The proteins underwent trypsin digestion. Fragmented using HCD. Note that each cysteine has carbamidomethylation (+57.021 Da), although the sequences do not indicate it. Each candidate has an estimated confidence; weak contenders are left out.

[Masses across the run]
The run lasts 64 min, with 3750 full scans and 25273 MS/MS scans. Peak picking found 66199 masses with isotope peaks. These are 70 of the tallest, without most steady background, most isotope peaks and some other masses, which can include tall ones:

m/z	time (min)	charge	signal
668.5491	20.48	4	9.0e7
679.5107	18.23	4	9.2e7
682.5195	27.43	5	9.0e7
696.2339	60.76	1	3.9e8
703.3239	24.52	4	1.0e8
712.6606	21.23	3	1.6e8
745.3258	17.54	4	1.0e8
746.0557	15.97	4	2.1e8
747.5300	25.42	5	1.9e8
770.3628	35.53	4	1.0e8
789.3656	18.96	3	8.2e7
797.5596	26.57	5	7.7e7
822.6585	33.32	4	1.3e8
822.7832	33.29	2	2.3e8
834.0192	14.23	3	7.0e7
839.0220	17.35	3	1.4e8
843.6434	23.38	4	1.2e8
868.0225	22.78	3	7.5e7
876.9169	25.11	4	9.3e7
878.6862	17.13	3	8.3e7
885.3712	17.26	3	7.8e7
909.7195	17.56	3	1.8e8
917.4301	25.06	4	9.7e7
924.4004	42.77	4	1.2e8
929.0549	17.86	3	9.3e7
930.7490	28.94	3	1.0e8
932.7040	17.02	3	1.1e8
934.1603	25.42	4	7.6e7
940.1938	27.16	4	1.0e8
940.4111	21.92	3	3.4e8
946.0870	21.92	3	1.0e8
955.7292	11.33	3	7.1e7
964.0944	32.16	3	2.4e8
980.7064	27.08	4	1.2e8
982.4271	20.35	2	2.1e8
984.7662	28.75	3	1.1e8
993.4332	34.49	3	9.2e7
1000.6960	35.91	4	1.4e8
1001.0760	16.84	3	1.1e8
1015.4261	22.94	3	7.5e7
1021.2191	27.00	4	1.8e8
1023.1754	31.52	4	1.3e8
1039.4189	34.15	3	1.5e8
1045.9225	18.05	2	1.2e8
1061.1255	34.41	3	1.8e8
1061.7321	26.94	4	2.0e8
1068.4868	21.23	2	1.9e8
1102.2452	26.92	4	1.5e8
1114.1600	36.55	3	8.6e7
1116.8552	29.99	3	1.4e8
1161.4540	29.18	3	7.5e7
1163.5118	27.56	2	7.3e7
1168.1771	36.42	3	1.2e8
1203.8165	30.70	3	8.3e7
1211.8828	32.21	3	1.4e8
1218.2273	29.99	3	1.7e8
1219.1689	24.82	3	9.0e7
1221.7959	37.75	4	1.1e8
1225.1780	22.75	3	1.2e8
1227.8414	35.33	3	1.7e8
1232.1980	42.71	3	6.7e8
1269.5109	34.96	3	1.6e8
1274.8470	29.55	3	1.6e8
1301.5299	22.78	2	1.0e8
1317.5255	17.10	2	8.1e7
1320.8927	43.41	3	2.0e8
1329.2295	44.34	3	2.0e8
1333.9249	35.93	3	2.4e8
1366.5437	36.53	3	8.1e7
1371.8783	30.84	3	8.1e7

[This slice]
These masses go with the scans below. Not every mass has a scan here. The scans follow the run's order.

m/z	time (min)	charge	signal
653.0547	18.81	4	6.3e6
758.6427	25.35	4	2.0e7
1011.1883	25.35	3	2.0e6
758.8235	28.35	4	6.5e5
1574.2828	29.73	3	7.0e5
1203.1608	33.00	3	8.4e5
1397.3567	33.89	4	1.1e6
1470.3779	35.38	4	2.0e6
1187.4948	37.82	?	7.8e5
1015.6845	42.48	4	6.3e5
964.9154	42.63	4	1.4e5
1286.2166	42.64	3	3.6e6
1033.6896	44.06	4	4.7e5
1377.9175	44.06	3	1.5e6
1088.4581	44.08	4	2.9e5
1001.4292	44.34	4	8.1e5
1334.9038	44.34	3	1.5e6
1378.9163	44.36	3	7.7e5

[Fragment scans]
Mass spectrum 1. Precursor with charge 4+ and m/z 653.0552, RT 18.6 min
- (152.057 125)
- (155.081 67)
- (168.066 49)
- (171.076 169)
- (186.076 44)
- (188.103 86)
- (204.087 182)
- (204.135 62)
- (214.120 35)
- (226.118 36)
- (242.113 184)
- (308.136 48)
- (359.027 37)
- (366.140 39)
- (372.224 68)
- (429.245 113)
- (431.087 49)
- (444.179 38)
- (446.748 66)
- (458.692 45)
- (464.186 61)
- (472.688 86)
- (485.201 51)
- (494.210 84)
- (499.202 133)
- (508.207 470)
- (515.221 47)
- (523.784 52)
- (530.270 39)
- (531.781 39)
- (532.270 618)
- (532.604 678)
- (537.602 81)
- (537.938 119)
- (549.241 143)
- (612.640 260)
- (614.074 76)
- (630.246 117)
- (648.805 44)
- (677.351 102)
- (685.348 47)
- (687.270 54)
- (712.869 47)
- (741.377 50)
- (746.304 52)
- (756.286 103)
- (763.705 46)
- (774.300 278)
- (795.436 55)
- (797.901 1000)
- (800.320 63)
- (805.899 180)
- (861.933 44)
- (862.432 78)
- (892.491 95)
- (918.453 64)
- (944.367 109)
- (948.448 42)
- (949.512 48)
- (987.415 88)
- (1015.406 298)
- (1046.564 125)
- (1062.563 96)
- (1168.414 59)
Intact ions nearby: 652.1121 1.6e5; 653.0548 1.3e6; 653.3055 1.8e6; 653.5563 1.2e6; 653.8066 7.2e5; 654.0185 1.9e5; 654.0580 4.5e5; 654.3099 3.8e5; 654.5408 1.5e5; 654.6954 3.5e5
Hits: unknown

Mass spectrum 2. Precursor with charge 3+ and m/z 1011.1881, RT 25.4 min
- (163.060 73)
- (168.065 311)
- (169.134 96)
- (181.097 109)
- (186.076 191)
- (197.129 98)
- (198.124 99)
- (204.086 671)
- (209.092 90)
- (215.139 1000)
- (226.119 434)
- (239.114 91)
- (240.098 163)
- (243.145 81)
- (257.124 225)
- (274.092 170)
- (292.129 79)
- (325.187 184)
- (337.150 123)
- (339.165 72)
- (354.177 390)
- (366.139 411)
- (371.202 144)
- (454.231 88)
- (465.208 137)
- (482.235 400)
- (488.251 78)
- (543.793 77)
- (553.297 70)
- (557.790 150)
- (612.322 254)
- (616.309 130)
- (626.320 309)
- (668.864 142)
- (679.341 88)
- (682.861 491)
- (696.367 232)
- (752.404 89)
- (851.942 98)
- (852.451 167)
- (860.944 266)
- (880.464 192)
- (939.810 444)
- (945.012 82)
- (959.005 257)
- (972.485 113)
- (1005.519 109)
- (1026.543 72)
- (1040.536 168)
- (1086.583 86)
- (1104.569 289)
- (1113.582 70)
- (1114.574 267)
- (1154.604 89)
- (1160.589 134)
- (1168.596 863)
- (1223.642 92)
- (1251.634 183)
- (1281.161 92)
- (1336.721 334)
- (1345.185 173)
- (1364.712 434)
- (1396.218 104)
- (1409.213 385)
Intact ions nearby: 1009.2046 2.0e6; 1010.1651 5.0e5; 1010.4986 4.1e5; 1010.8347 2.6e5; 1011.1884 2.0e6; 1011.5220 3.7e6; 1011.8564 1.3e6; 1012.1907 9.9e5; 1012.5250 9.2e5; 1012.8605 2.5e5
Hits: {"RPLEQQQPHHIPTSAPVYQQPQQQPV": "99%"}
Interpreted peaks: y(2)-H2O+ = 197.13 | internal QP-CO = 198.12 | y(2)+ = 215.14 | internal QP = 226.12 | internal QQ = 257.12 | internal YQ = 292.13 | y(3)-H2O+ = 325.19 | internal QQP = 354.18 | y(4)-NH3+ = 454.23 | internal QQQP = 482.24 | internal PVYQ = 488.25 | internal PTSAPV = 553.30 | b(9)++ = 557.79 | internal PVYQQ = 616.31 | b(10)++ = 626.32 | y(6)-NH3+ = 679.34 | b(11)++ = 682.86 | y(6)+ = 696.37 | b(6)+ = 752.40 | b(15)-H2O++ = 851.94 | b(15)-H2O++ 13C = 852.45 | b(15)++ = 860.94 | b(7)+ = 880.46 | b(17)++ = 959.01 | precursor-NH3+++ = 1005.52 | b(18)++ = 1040.54 | a(9)+ = 1086.58 | b(19)++ = 1104.57 | b(9)+ = 1114.57 | b(20)++ = 1168.60 | a(10)+ = 1223.64 | b(10)+ = 1251.63 | b(22)++ = 1281.16 | a(11)+ = 1336.72 | b(23)++ = 1345.19 | b(11)+ = 1364.71 | b(24)++ = 1409.21

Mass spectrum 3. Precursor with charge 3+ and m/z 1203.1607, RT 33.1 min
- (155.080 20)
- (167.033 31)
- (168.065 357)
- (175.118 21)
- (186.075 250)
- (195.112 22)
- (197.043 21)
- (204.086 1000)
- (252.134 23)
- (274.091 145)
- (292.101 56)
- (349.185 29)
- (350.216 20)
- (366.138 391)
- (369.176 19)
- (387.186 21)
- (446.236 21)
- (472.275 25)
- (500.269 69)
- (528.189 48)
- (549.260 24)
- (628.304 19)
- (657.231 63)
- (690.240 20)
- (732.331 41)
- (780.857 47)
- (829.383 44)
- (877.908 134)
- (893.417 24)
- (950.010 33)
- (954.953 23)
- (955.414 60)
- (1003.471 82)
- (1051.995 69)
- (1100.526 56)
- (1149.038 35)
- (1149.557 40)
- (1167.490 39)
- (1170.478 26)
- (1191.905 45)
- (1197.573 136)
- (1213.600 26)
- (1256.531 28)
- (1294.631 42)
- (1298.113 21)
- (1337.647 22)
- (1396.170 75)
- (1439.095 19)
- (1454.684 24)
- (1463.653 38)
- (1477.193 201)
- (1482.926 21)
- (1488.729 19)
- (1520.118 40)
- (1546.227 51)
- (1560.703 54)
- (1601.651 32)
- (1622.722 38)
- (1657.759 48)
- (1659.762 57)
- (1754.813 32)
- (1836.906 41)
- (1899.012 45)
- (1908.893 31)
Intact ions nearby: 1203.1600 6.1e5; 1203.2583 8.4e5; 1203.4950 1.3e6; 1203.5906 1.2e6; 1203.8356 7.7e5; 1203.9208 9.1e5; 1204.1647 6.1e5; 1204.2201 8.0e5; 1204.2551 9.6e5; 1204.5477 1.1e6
Hits: unassigned

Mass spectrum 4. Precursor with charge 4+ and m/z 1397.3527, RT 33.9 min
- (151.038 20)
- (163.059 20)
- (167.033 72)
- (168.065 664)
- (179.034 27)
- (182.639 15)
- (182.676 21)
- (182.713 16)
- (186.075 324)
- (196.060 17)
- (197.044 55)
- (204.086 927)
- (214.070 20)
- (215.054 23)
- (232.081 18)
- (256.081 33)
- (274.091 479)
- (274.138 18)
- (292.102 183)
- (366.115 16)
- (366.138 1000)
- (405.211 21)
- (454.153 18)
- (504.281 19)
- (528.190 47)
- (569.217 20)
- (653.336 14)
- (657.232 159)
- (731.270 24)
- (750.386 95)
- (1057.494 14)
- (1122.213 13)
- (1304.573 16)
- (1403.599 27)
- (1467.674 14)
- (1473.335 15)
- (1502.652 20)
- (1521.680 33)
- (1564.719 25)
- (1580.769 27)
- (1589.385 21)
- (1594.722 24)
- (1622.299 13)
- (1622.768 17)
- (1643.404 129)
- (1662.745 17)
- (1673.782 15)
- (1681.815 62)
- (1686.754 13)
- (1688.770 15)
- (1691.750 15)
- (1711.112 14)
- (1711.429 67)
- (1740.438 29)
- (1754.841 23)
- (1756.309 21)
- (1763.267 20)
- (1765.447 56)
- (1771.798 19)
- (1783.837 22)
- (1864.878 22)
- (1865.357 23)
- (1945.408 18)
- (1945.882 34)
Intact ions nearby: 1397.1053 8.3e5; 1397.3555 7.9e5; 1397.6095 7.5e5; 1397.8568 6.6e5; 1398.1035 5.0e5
Hits: {"YIQVVYLHNNN[Glycan:HexNAc5Hex6Fuc1NeuAc1]ISVVGSSDFCPPGHNTK at M+2": "90%"}
Interpreted peaks: ox HexNAc-2H2O = 168.07 | ox HexNAc-H2O = 186.08 | ox HexNAc = 204.09 | ox NeuAc-H2O = 274.09 | ox NeuAc = 292.10 | ox HexHexNAc = 366.14 | b(3)+ = 405.21 | b(4)+ = 504.28 | ox Hex2HexNAc = 528.19 | y(6)+ = 653.34 | ox HexHexNAcNeuAc = 657.23 | y(7)+ = 750.39 | y(9)+ = 1057.49 | y(13)+ = 1403.60 | y(14)+ = 1502.65 | Y1++ = 1681.82 | y(16)+ = 1688.77 | Y1+Fuc++ = 1754.84 | y(17)-H2O+ = 1783.84 | Y4++ = 1945.41

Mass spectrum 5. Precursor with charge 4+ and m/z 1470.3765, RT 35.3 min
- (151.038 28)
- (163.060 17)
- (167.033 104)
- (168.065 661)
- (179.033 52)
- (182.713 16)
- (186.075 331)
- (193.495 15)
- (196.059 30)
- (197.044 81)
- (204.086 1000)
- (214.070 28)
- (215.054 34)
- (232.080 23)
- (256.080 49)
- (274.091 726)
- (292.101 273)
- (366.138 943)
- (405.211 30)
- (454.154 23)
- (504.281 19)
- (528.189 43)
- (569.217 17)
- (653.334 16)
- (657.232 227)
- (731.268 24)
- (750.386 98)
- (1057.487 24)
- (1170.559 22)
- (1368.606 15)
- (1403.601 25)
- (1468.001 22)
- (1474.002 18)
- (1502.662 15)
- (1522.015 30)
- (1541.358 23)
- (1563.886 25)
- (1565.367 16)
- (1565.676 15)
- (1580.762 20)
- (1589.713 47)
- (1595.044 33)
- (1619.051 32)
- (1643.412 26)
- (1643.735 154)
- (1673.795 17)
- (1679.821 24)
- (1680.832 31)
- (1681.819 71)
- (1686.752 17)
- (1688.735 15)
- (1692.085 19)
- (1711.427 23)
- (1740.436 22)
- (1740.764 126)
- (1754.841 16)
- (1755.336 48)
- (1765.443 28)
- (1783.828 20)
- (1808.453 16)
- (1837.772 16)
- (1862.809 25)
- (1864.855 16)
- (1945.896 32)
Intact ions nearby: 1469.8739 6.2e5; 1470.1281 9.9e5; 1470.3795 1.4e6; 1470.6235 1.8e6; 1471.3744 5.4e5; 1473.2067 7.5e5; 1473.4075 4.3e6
Hits: no confident match

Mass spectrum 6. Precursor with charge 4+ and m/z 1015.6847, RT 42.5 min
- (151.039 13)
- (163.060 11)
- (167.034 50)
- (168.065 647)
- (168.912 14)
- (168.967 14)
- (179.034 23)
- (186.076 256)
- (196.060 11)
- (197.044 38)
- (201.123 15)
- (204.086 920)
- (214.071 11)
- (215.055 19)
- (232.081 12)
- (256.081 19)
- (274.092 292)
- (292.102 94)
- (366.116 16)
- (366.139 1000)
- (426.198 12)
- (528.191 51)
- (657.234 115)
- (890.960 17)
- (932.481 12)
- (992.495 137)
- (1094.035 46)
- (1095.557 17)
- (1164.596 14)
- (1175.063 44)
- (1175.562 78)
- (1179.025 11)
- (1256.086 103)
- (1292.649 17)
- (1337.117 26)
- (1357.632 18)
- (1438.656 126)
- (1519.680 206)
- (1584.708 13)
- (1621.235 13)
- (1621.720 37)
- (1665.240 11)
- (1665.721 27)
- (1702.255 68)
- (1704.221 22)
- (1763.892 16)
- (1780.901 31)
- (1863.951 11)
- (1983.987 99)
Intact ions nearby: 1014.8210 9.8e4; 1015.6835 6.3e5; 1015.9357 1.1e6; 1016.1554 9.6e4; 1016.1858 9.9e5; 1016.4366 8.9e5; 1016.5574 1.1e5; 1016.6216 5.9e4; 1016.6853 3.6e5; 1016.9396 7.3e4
Hits: none found

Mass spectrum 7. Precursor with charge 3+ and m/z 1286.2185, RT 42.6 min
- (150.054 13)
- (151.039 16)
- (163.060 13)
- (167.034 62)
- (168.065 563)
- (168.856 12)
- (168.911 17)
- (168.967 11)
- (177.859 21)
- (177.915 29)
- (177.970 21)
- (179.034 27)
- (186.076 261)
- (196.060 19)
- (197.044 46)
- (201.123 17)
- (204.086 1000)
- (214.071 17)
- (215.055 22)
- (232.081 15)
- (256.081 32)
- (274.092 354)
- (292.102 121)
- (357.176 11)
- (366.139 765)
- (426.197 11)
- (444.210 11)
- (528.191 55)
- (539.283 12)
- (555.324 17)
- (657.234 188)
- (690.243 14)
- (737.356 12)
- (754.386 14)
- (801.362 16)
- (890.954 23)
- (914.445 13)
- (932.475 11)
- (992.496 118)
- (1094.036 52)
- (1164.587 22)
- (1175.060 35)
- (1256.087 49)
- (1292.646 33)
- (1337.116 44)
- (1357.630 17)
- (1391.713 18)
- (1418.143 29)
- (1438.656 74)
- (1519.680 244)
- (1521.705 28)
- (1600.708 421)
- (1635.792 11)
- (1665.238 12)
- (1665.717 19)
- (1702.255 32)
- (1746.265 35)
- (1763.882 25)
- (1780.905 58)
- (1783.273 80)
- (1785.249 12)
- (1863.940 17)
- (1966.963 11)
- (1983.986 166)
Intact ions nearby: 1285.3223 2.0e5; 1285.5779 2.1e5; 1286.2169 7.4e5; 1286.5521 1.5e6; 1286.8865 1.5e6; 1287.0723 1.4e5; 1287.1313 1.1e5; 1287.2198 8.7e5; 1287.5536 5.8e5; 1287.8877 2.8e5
Hits: {"DLQSLEDILHQVEN[Glycan:HexNAc4Hex6NeuAc1]K": "90%"}
Interpreted peaks: ox HexNAc-2H2O = 168.07 | ox HexNAc-H2O = 186.08 | a(2)+ = 201.12 | ox HexNAc = 204.09 | ox NeuAc-H2O = 274.09 | ox NeuAc = 292.10 | b(3)+ = 357.18 | ox HexHexNAc = 366.14 | b(4)-H2O+ = 426.20 | b(4)+ = 444.21 | ox Hex2HexNAc = 528.19 | b(5)-H2O+ = 539.28 | ox HexHexNAcNeuAc = 657.23 | y(6)-NH3+ = 737.36 | y(6)+ = 754.39 | b(7)+ = 801.36 | Y0++ = 890.95 | b(8)+ = 914.45 | Y1++ = 992.50 | Y2++ = 1094.04 | b(10)+ = 1164.59 | Y3++ = 1175.06 | Y4++ = 1256.09 | b(11)+ = 1292.65 | Y5++ = 1337.12 | b(12)+ = 1391.71 | Y0+ = 1780.91 | Y1+ = 1983.99

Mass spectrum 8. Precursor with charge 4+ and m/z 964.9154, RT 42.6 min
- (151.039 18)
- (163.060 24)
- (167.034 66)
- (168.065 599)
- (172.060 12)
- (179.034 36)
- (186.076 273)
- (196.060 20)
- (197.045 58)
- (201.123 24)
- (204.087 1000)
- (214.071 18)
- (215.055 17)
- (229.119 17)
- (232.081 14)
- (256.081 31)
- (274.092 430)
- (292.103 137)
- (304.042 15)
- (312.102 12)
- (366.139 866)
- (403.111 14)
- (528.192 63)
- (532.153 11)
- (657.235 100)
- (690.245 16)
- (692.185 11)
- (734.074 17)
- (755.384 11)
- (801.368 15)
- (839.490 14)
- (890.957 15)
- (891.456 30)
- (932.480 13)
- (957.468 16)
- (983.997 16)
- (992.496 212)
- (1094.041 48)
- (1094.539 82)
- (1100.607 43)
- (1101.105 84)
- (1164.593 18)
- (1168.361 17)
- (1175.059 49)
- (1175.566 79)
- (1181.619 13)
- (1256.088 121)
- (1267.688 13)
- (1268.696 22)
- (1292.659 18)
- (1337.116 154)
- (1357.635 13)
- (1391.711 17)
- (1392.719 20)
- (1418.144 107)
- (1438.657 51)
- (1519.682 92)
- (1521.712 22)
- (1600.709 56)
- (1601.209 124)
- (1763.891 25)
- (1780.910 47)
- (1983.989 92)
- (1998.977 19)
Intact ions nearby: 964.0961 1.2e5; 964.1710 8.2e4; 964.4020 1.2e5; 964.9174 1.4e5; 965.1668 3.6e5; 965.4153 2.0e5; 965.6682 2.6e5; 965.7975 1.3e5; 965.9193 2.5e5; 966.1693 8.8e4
Hits: {"DLQSLEDILHQVEN[Glycan:HexNAc4Hex6NeuAc1]K": "90%"}
Interpreted peaks: ox HexNAc-2H2O = 168.07 | ox HexNAc-H2O = 186.08 | a(2)+ = 201.12 | ox HexNAc = 204.09 | b(2)+ = 229.12 | ox NeuAc-H2O = 274.09 | ox NeuAc = 292.10 | ox HexHexNAc = 366.14 | ox Hex2HexNAc = 528.19 | ox HexHexNAcNeuAc = 657.24 | b(7)+ = 801.37 | Y0++ = 890.96 | Y0++ 13C = 891.46 | Y1++ = 992.50 | Y2++ = 1094.04 | Y2++ 13C = 1094.54 | b(10)+ = 1164.59 | Y3++ = 1175.06 | Y3++ 13C = 1175.57 | Y4++ = 1256.09 | b(11)+ = 1292.66 | Y5++ = 1337.12 | b(12)+ = 1391.71 | b(12)+ 13C = 1392.72 | Y0+ = 1780.91 | Y1+ = 1983.99

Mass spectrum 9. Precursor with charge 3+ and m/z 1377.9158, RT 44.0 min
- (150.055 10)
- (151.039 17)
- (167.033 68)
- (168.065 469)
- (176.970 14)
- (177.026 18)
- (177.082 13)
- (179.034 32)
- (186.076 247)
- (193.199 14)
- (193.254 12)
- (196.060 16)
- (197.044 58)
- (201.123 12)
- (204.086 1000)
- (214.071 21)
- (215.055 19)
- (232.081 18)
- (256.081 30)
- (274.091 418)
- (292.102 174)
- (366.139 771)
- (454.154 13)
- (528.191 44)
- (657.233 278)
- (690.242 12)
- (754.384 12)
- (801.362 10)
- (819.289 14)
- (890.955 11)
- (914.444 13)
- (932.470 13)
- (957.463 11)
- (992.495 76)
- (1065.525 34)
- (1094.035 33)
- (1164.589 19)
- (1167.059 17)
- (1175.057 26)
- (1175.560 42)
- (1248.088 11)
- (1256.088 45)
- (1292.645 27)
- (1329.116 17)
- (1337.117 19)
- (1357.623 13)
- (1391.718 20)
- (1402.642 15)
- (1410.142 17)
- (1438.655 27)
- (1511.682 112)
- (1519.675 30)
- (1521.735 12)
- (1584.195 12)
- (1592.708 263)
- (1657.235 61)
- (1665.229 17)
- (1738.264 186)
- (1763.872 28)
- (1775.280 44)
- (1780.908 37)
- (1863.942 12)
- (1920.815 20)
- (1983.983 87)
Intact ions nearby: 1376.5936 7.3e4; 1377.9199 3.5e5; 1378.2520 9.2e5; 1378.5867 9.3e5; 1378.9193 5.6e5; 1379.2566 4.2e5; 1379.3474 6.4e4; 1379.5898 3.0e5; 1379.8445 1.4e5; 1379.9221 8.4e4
Hits: {"DLQSLEDILHQVEN[Glycan:HexNAc4Hex5Fuc1NeuAc2]K": "90%"}
Interpreted peaks: ox HexNAc-2H2O = 168.07 | ox HexNAc-H2O = 186.08 | a(2)+ = 201.12 | ox HexNAc = 204.09 | ox NeuAc-H2O = 274.09 | ox NeuAc = 292.10 | ox HexHexNAc = 366.14 | ox Hex2HexNAc = 528.19 | ox HexHexNAcNeuAc = 657.23 | y(6)+ = 754.38 | b(7)+ = 801.36 | Y0++ = 890.96 | b(8)+ = 914.44 | Y1++ = 992.50 | Y1+Fuc++ = 1065.53 | Y2++ = 1094.04 | b(10)+ = 1164.59 | Y2+Fuc++ = 1167.06 | Y3++ = 1175.06 | Y3++ 13C = 1175.56 | Y4++ = 1256.09 | b(11)+ = 1292.65 | Y5++ = 1337.12 | b(12)+ = 1391.72 | Y0+ = 1780.91 | Y1+ = 1983.98

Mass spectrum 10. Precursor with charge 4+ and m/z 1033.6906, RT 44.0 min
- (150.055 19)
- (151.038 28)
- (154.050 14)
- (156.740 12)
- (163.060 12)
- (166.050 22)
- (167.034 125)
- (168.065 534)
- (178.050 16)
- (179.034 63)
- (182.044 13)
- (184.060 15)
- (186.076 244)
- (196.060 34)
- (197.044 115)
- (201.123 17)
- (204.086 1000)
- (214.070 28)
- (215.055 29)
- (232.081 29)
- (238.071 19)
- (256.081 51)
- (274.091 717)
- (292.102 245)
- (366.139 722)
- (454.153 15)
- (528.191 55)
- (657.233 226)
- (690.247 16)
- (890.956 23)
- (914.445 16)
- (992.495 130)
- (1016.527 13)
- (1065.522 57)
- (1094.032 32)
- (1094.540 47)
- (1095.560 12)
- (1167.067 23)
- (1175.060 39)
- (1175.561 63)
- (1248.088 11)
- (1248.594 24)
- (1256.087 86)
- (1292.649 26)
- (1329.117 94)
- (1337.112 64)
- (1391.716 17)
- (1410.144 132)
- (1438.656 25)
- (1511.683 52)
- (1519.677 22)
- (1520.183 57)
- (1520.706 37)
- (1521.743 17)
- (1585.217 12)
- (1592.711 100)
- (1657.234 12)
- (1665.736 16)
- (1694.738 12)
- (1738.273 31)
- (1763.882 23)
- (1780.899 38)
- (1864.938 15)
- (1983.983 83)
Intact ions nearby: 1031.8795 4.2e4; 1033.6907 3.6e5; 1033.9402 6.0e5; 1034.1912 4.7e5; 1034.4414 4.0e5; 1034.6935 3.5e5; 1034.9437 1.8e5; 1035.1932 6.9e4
Hits: {"DLQSLEDILHQVEN[Glycan:HexNAc4Hex5Fuc1NeuAc2]K": "90%"}
Interpreted peaks: ox HexNAc-2H2O = 168.07 | ox HexNAc-H2O = 186.08 | a(2)+ = 201.12 | ox HexNAc = 204.09 | ox NeuAc-H2O = 274.09 | ox NeuAc = 292.10 | ox HexHexNAc = 366.14 | ox Hex2HexNAc = 528.19 | ox HexHexNAcNeuAc = 657.23 | Y0++ = 890.96 | b(8)+ = 914.45 | Y1++ = 992.50 | Y1+Fuc++ = 1065.52 | Y2++ = 1094.03 | Y2++ 13C = 1094.54 | y(9)+ = 1095.56 | Y2+Fuc++ = 1167.07 | Y3++ = 1175.06 | Y3++ 13C = 1175.56 | Y4++ = 1256.09 | b(11)+ = 1292.65 | Y5++ = 1337.11 | b(12)+ = 1391.72 | Y0+ = 1780.90 | Y1+ = 1983.98

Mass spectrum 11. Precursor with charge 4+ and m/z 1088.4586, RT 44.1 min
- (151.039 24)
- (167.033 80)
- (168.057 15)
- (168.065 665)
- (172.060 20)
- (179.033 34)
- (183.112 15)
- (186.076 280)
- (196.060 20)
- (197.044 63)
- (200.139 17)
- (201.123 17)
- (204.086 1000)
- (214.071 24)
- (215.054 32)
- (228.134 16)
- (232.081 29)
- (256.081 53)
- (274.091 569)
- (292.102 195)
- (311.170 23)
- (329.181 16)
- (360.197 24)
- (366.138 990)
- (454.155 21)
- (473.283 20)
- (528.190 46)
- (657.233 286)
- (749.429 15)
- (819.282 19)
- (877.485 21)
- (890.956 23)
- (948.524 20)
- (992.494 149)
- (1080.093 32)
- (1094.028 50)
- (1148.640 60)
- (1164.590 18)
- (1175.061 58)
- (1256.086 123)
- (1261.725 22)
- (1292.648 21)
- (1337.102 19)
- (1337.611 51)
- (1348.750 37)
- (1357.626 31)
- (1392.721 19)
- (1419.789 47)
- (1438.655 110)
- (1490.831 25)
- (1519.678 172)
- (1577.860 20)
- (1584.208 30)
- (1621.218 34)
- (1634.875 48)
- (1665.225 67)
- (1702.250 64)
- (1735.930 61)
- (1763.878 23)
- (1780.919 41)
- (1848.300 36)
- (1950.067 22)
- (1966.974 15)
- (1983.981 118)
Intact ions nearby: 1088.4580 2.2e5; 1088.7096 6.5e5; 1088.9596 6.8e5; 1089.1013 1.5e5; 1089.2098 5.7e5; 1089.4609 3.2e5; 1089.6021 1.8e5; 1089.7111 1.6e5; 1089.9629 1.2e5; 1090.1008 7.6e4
Hits: none found

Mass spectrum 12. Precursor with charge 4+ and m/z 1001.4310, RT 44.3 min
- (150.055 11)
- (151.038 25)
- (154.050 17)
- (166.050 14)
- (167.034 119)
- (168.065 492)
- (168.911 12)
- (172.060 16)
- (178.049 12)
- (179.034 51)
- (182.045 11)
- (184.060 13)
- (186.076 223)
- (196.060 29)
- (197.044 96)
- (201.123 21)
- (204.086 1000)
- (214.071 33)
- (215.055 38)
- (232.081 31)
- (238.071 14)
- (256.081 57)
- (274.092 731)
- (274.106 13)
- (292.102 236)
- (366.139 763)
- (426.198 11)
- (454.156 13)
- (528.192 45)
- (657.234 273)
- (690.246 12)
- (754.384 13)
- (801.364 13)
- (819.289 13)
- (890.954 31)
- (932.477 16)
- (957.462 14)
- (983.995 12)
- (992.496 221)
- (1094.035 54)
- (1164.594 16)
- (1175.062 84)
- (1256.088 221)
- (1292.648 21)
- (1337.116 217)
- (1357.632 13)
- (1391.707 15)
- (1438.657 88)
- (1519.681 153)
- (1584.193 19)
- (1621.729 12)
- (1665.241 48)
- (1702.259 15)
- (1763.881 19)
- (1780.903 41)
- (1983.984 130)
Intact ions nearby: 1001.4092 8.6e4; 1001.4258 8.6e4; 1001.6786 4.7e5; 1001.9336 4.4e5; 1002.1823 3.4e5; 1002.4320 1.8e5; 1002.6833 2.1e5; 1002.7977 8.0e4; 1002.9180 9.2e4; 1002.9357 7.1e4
Hits: {"DLQSLEDILHQVENK with an N-glycan of about 2222 Da, composition not settled": "90%"}
Interpreted peaks: ox HexNAc-2H2O = 168.07 | ox HexNAc-H2O = 186.08 | a(2)+ = 201.12 | ox HexNAc = 204.09 | ox NeuAc-H2O = 274.09 | ox NeuAc = 292.10 | ox HexHexNAc = 366.14 | b(4)-H2O+ = 426.20 | ox Hex2HexNAc = 528.19 | ox HexHexNAcNeuAc = 657.23 | y(6)+ = 754.38 | b(7)+ = 801.36 | Y0++ = 890.95 | Y1++ = 992.50 | Y2++ = 1094.04 | b(10)+ = 1164.59 | Y3++ = 1175.06 | Y4++ = 1256.09 | b(11)+ = 1292.65 | Y5++ = 1337.12 | b(12)+ = 1391.71 | Y0+ = 1780.90 | Y1+ = 1983.98

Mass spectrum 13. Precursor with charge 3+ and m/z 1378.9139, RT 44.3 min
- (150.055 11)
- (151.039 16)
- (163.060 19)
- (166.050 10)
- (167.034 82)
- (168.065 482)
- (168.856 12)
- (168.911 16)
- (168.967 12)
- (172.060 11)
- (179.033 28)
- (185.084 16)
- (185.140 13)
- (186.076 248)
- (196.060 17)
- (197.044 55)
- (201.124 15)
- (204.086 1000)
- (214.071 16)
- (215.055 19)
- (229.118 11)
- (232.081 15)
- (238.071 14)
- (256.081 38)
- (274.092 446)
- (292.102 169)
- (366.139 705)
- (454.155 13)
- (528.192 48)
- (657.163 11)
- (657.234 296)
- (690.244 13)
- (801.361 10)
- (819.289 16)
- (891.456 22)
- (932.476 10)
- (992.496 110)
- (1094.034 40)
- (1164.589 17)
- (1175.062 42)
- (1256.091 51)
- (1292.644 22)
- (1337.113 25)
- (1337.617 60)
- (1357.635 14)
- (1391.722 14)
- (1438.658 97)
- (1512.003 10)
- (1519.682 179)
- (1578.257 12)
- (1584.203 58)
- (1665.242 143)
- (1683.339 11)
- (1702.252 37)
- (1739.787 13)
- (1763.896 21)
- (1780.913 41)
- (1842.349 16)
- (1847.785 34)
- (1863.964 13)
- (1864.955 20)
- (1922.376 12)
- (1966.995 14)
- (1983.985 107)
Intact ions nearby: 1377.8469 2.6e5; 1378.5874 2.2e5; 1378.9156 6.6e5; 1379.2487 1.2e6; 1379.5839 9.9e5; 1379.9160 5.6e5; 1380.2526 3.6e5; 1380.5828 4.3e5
Hits: {"DLQSLEDILHQVENK carrying about 2353 Da of N-glycan of unsettled composition, taking the precursor as the M+1 isotope peak": "90%"}
Interpreted peaks: ox HexNAc-2H2O = 168.07 | ox HexNAc-H2O = 186.08 | a(2)+ = 201.12 | ox HexNAc = 204.09 | b(2)+ = 229.12 | ox HexHexNAc = 366.14 | ox Hex2HexNAc = 528.19 | b(7)+ = 801.36 | Y1++ = 992.50 | Y2++ = 1094.03 | b(10)+ = 1164.59 | Y3++ = 1175.06 | Y4++ = 1256.09 | b(11)+ = 1292.64 | Y5++ = 1337.11 | Y5++ 13C = 1337.62 | b(12)+ = 1391.72 | Y0+ = 1780.91 | Y1+ = 1983.99

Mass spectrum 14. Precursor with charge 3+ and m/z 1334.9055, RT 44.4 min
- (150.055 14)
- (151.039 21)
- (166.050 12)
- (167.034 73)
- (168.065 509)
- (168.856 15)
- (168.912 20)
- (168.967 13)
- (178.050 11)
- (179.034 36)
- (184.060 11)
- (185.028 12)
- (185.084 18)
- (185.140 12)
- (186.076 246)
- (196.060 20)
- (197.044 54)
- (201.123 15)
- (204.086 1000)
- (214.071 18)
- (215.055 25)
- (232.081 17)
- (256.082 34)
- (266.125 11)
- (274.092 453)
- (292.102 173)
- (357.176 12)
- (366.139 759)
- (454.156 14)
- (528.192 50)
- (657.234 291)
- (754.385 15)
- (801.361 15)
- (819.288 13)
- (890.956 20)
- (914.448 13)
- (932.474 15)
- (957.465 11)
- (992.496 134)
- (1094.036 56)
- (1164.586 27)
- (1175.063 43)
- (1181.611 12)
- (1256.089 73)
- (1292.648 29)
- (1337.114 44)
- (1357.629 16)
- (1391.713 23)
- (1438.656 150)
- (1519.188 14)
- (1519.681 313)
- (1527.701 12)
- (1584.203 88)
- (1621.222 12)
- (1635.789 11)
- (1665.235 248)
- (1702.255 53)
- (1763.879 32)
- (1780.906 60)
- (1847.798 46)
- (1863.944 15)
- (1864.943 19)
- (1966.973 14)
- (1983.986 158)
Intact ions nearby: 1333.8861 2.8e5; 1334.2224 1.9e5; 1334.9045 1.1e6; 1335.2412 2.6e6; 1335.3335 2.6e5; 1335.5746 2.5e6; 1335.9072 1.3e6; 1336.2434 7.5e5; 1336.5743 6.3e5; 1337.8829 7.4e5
Hits: {"DLQSLEDILHQVENK, glycosylated (about 2222 Da of glycan, composition uncertain)": "90%"}
Interpreted peaks: ox HexNAc-2H2O = 168.07 | ox HexNAc-H2O = 186.08 | a(2)+ = 201.12 | ox HexNAc = 204.09 | internal HQ = 266.13 | ox NeuAc-H2O = 274.09 | ox NeuAc = 292.10 | b(3)+ = 357.18 | ox HexHexNAc = 366.14 | ox Hex2HexNAc = 528.19 | ox HexHexNAcNeuAc = 657.23 | y(6)+ = 754.39 | b(7)+ = 801.36 | Y0++ = 890.96 | b(8)+ = 914.45 | Y1++ = 992.50 | Y2++ = 1094.04 | b(10)+ = 1164.59 | Y3++ = 1175.06 | Y4++ = 1256.09 | b(11)+ = 1292.65 | Y5++ = 1337.11 | b(12)+ = 1391.71 | Y0+ = 1780.91 | Y1+ = 1983.99

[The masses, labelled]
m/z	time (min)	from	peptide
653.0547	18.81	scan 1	unlabelled
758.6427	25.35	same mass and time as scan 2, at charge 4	RPLEQQQPHHIPTSAPVYQQPQQQPV
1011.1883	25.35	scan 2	RPLEQQQPHHIPTSAPVYQQPQQQPV
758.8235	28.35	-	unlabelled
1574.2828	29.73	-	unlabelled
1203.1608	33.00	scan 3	unlabelled
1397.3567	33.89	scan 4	YIQVVYLHNNN[Glycan:HexNAc5Hex6Fuc1NeuAc1]ISVVGSSDFCPPGHNTK at M+2
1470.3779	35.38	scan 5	unlabelled
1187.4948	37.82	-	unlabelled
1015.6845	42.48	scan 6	unlabelled
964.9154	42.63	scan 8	DLQSLEDILHQVEN[Glycan:HexNAc4Hex6NeuAc1]K
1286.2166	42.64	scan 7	DLQSLEDILHQVEN[Glycan:HexNAc4Hex6NeuAc1]K
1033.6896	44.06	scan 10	DLQSLEDILHQVEN[Glycan:HexNAc4Hex5Fuc1NeuAc2]K
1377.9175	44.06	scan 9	DLQSLEDILHQVEN[Glycan:HexNAc4Hex5Fuc1NeuAc2]K
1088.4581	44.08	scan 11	unlabelled
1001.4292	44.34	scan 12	DLQSLEDILHQVENK with an N-glycan of about 2222 Da, composition not settled
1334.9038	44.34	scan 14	DLQSLEDILHQVENK carrying about 2222 Da of N-glycan of unsettled composition
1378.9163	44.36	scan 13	DLQSLEDILHQVENK carrying about 2353 Da of N-glycan of unsettled composition, taking the precursor as the M+1 isotope peak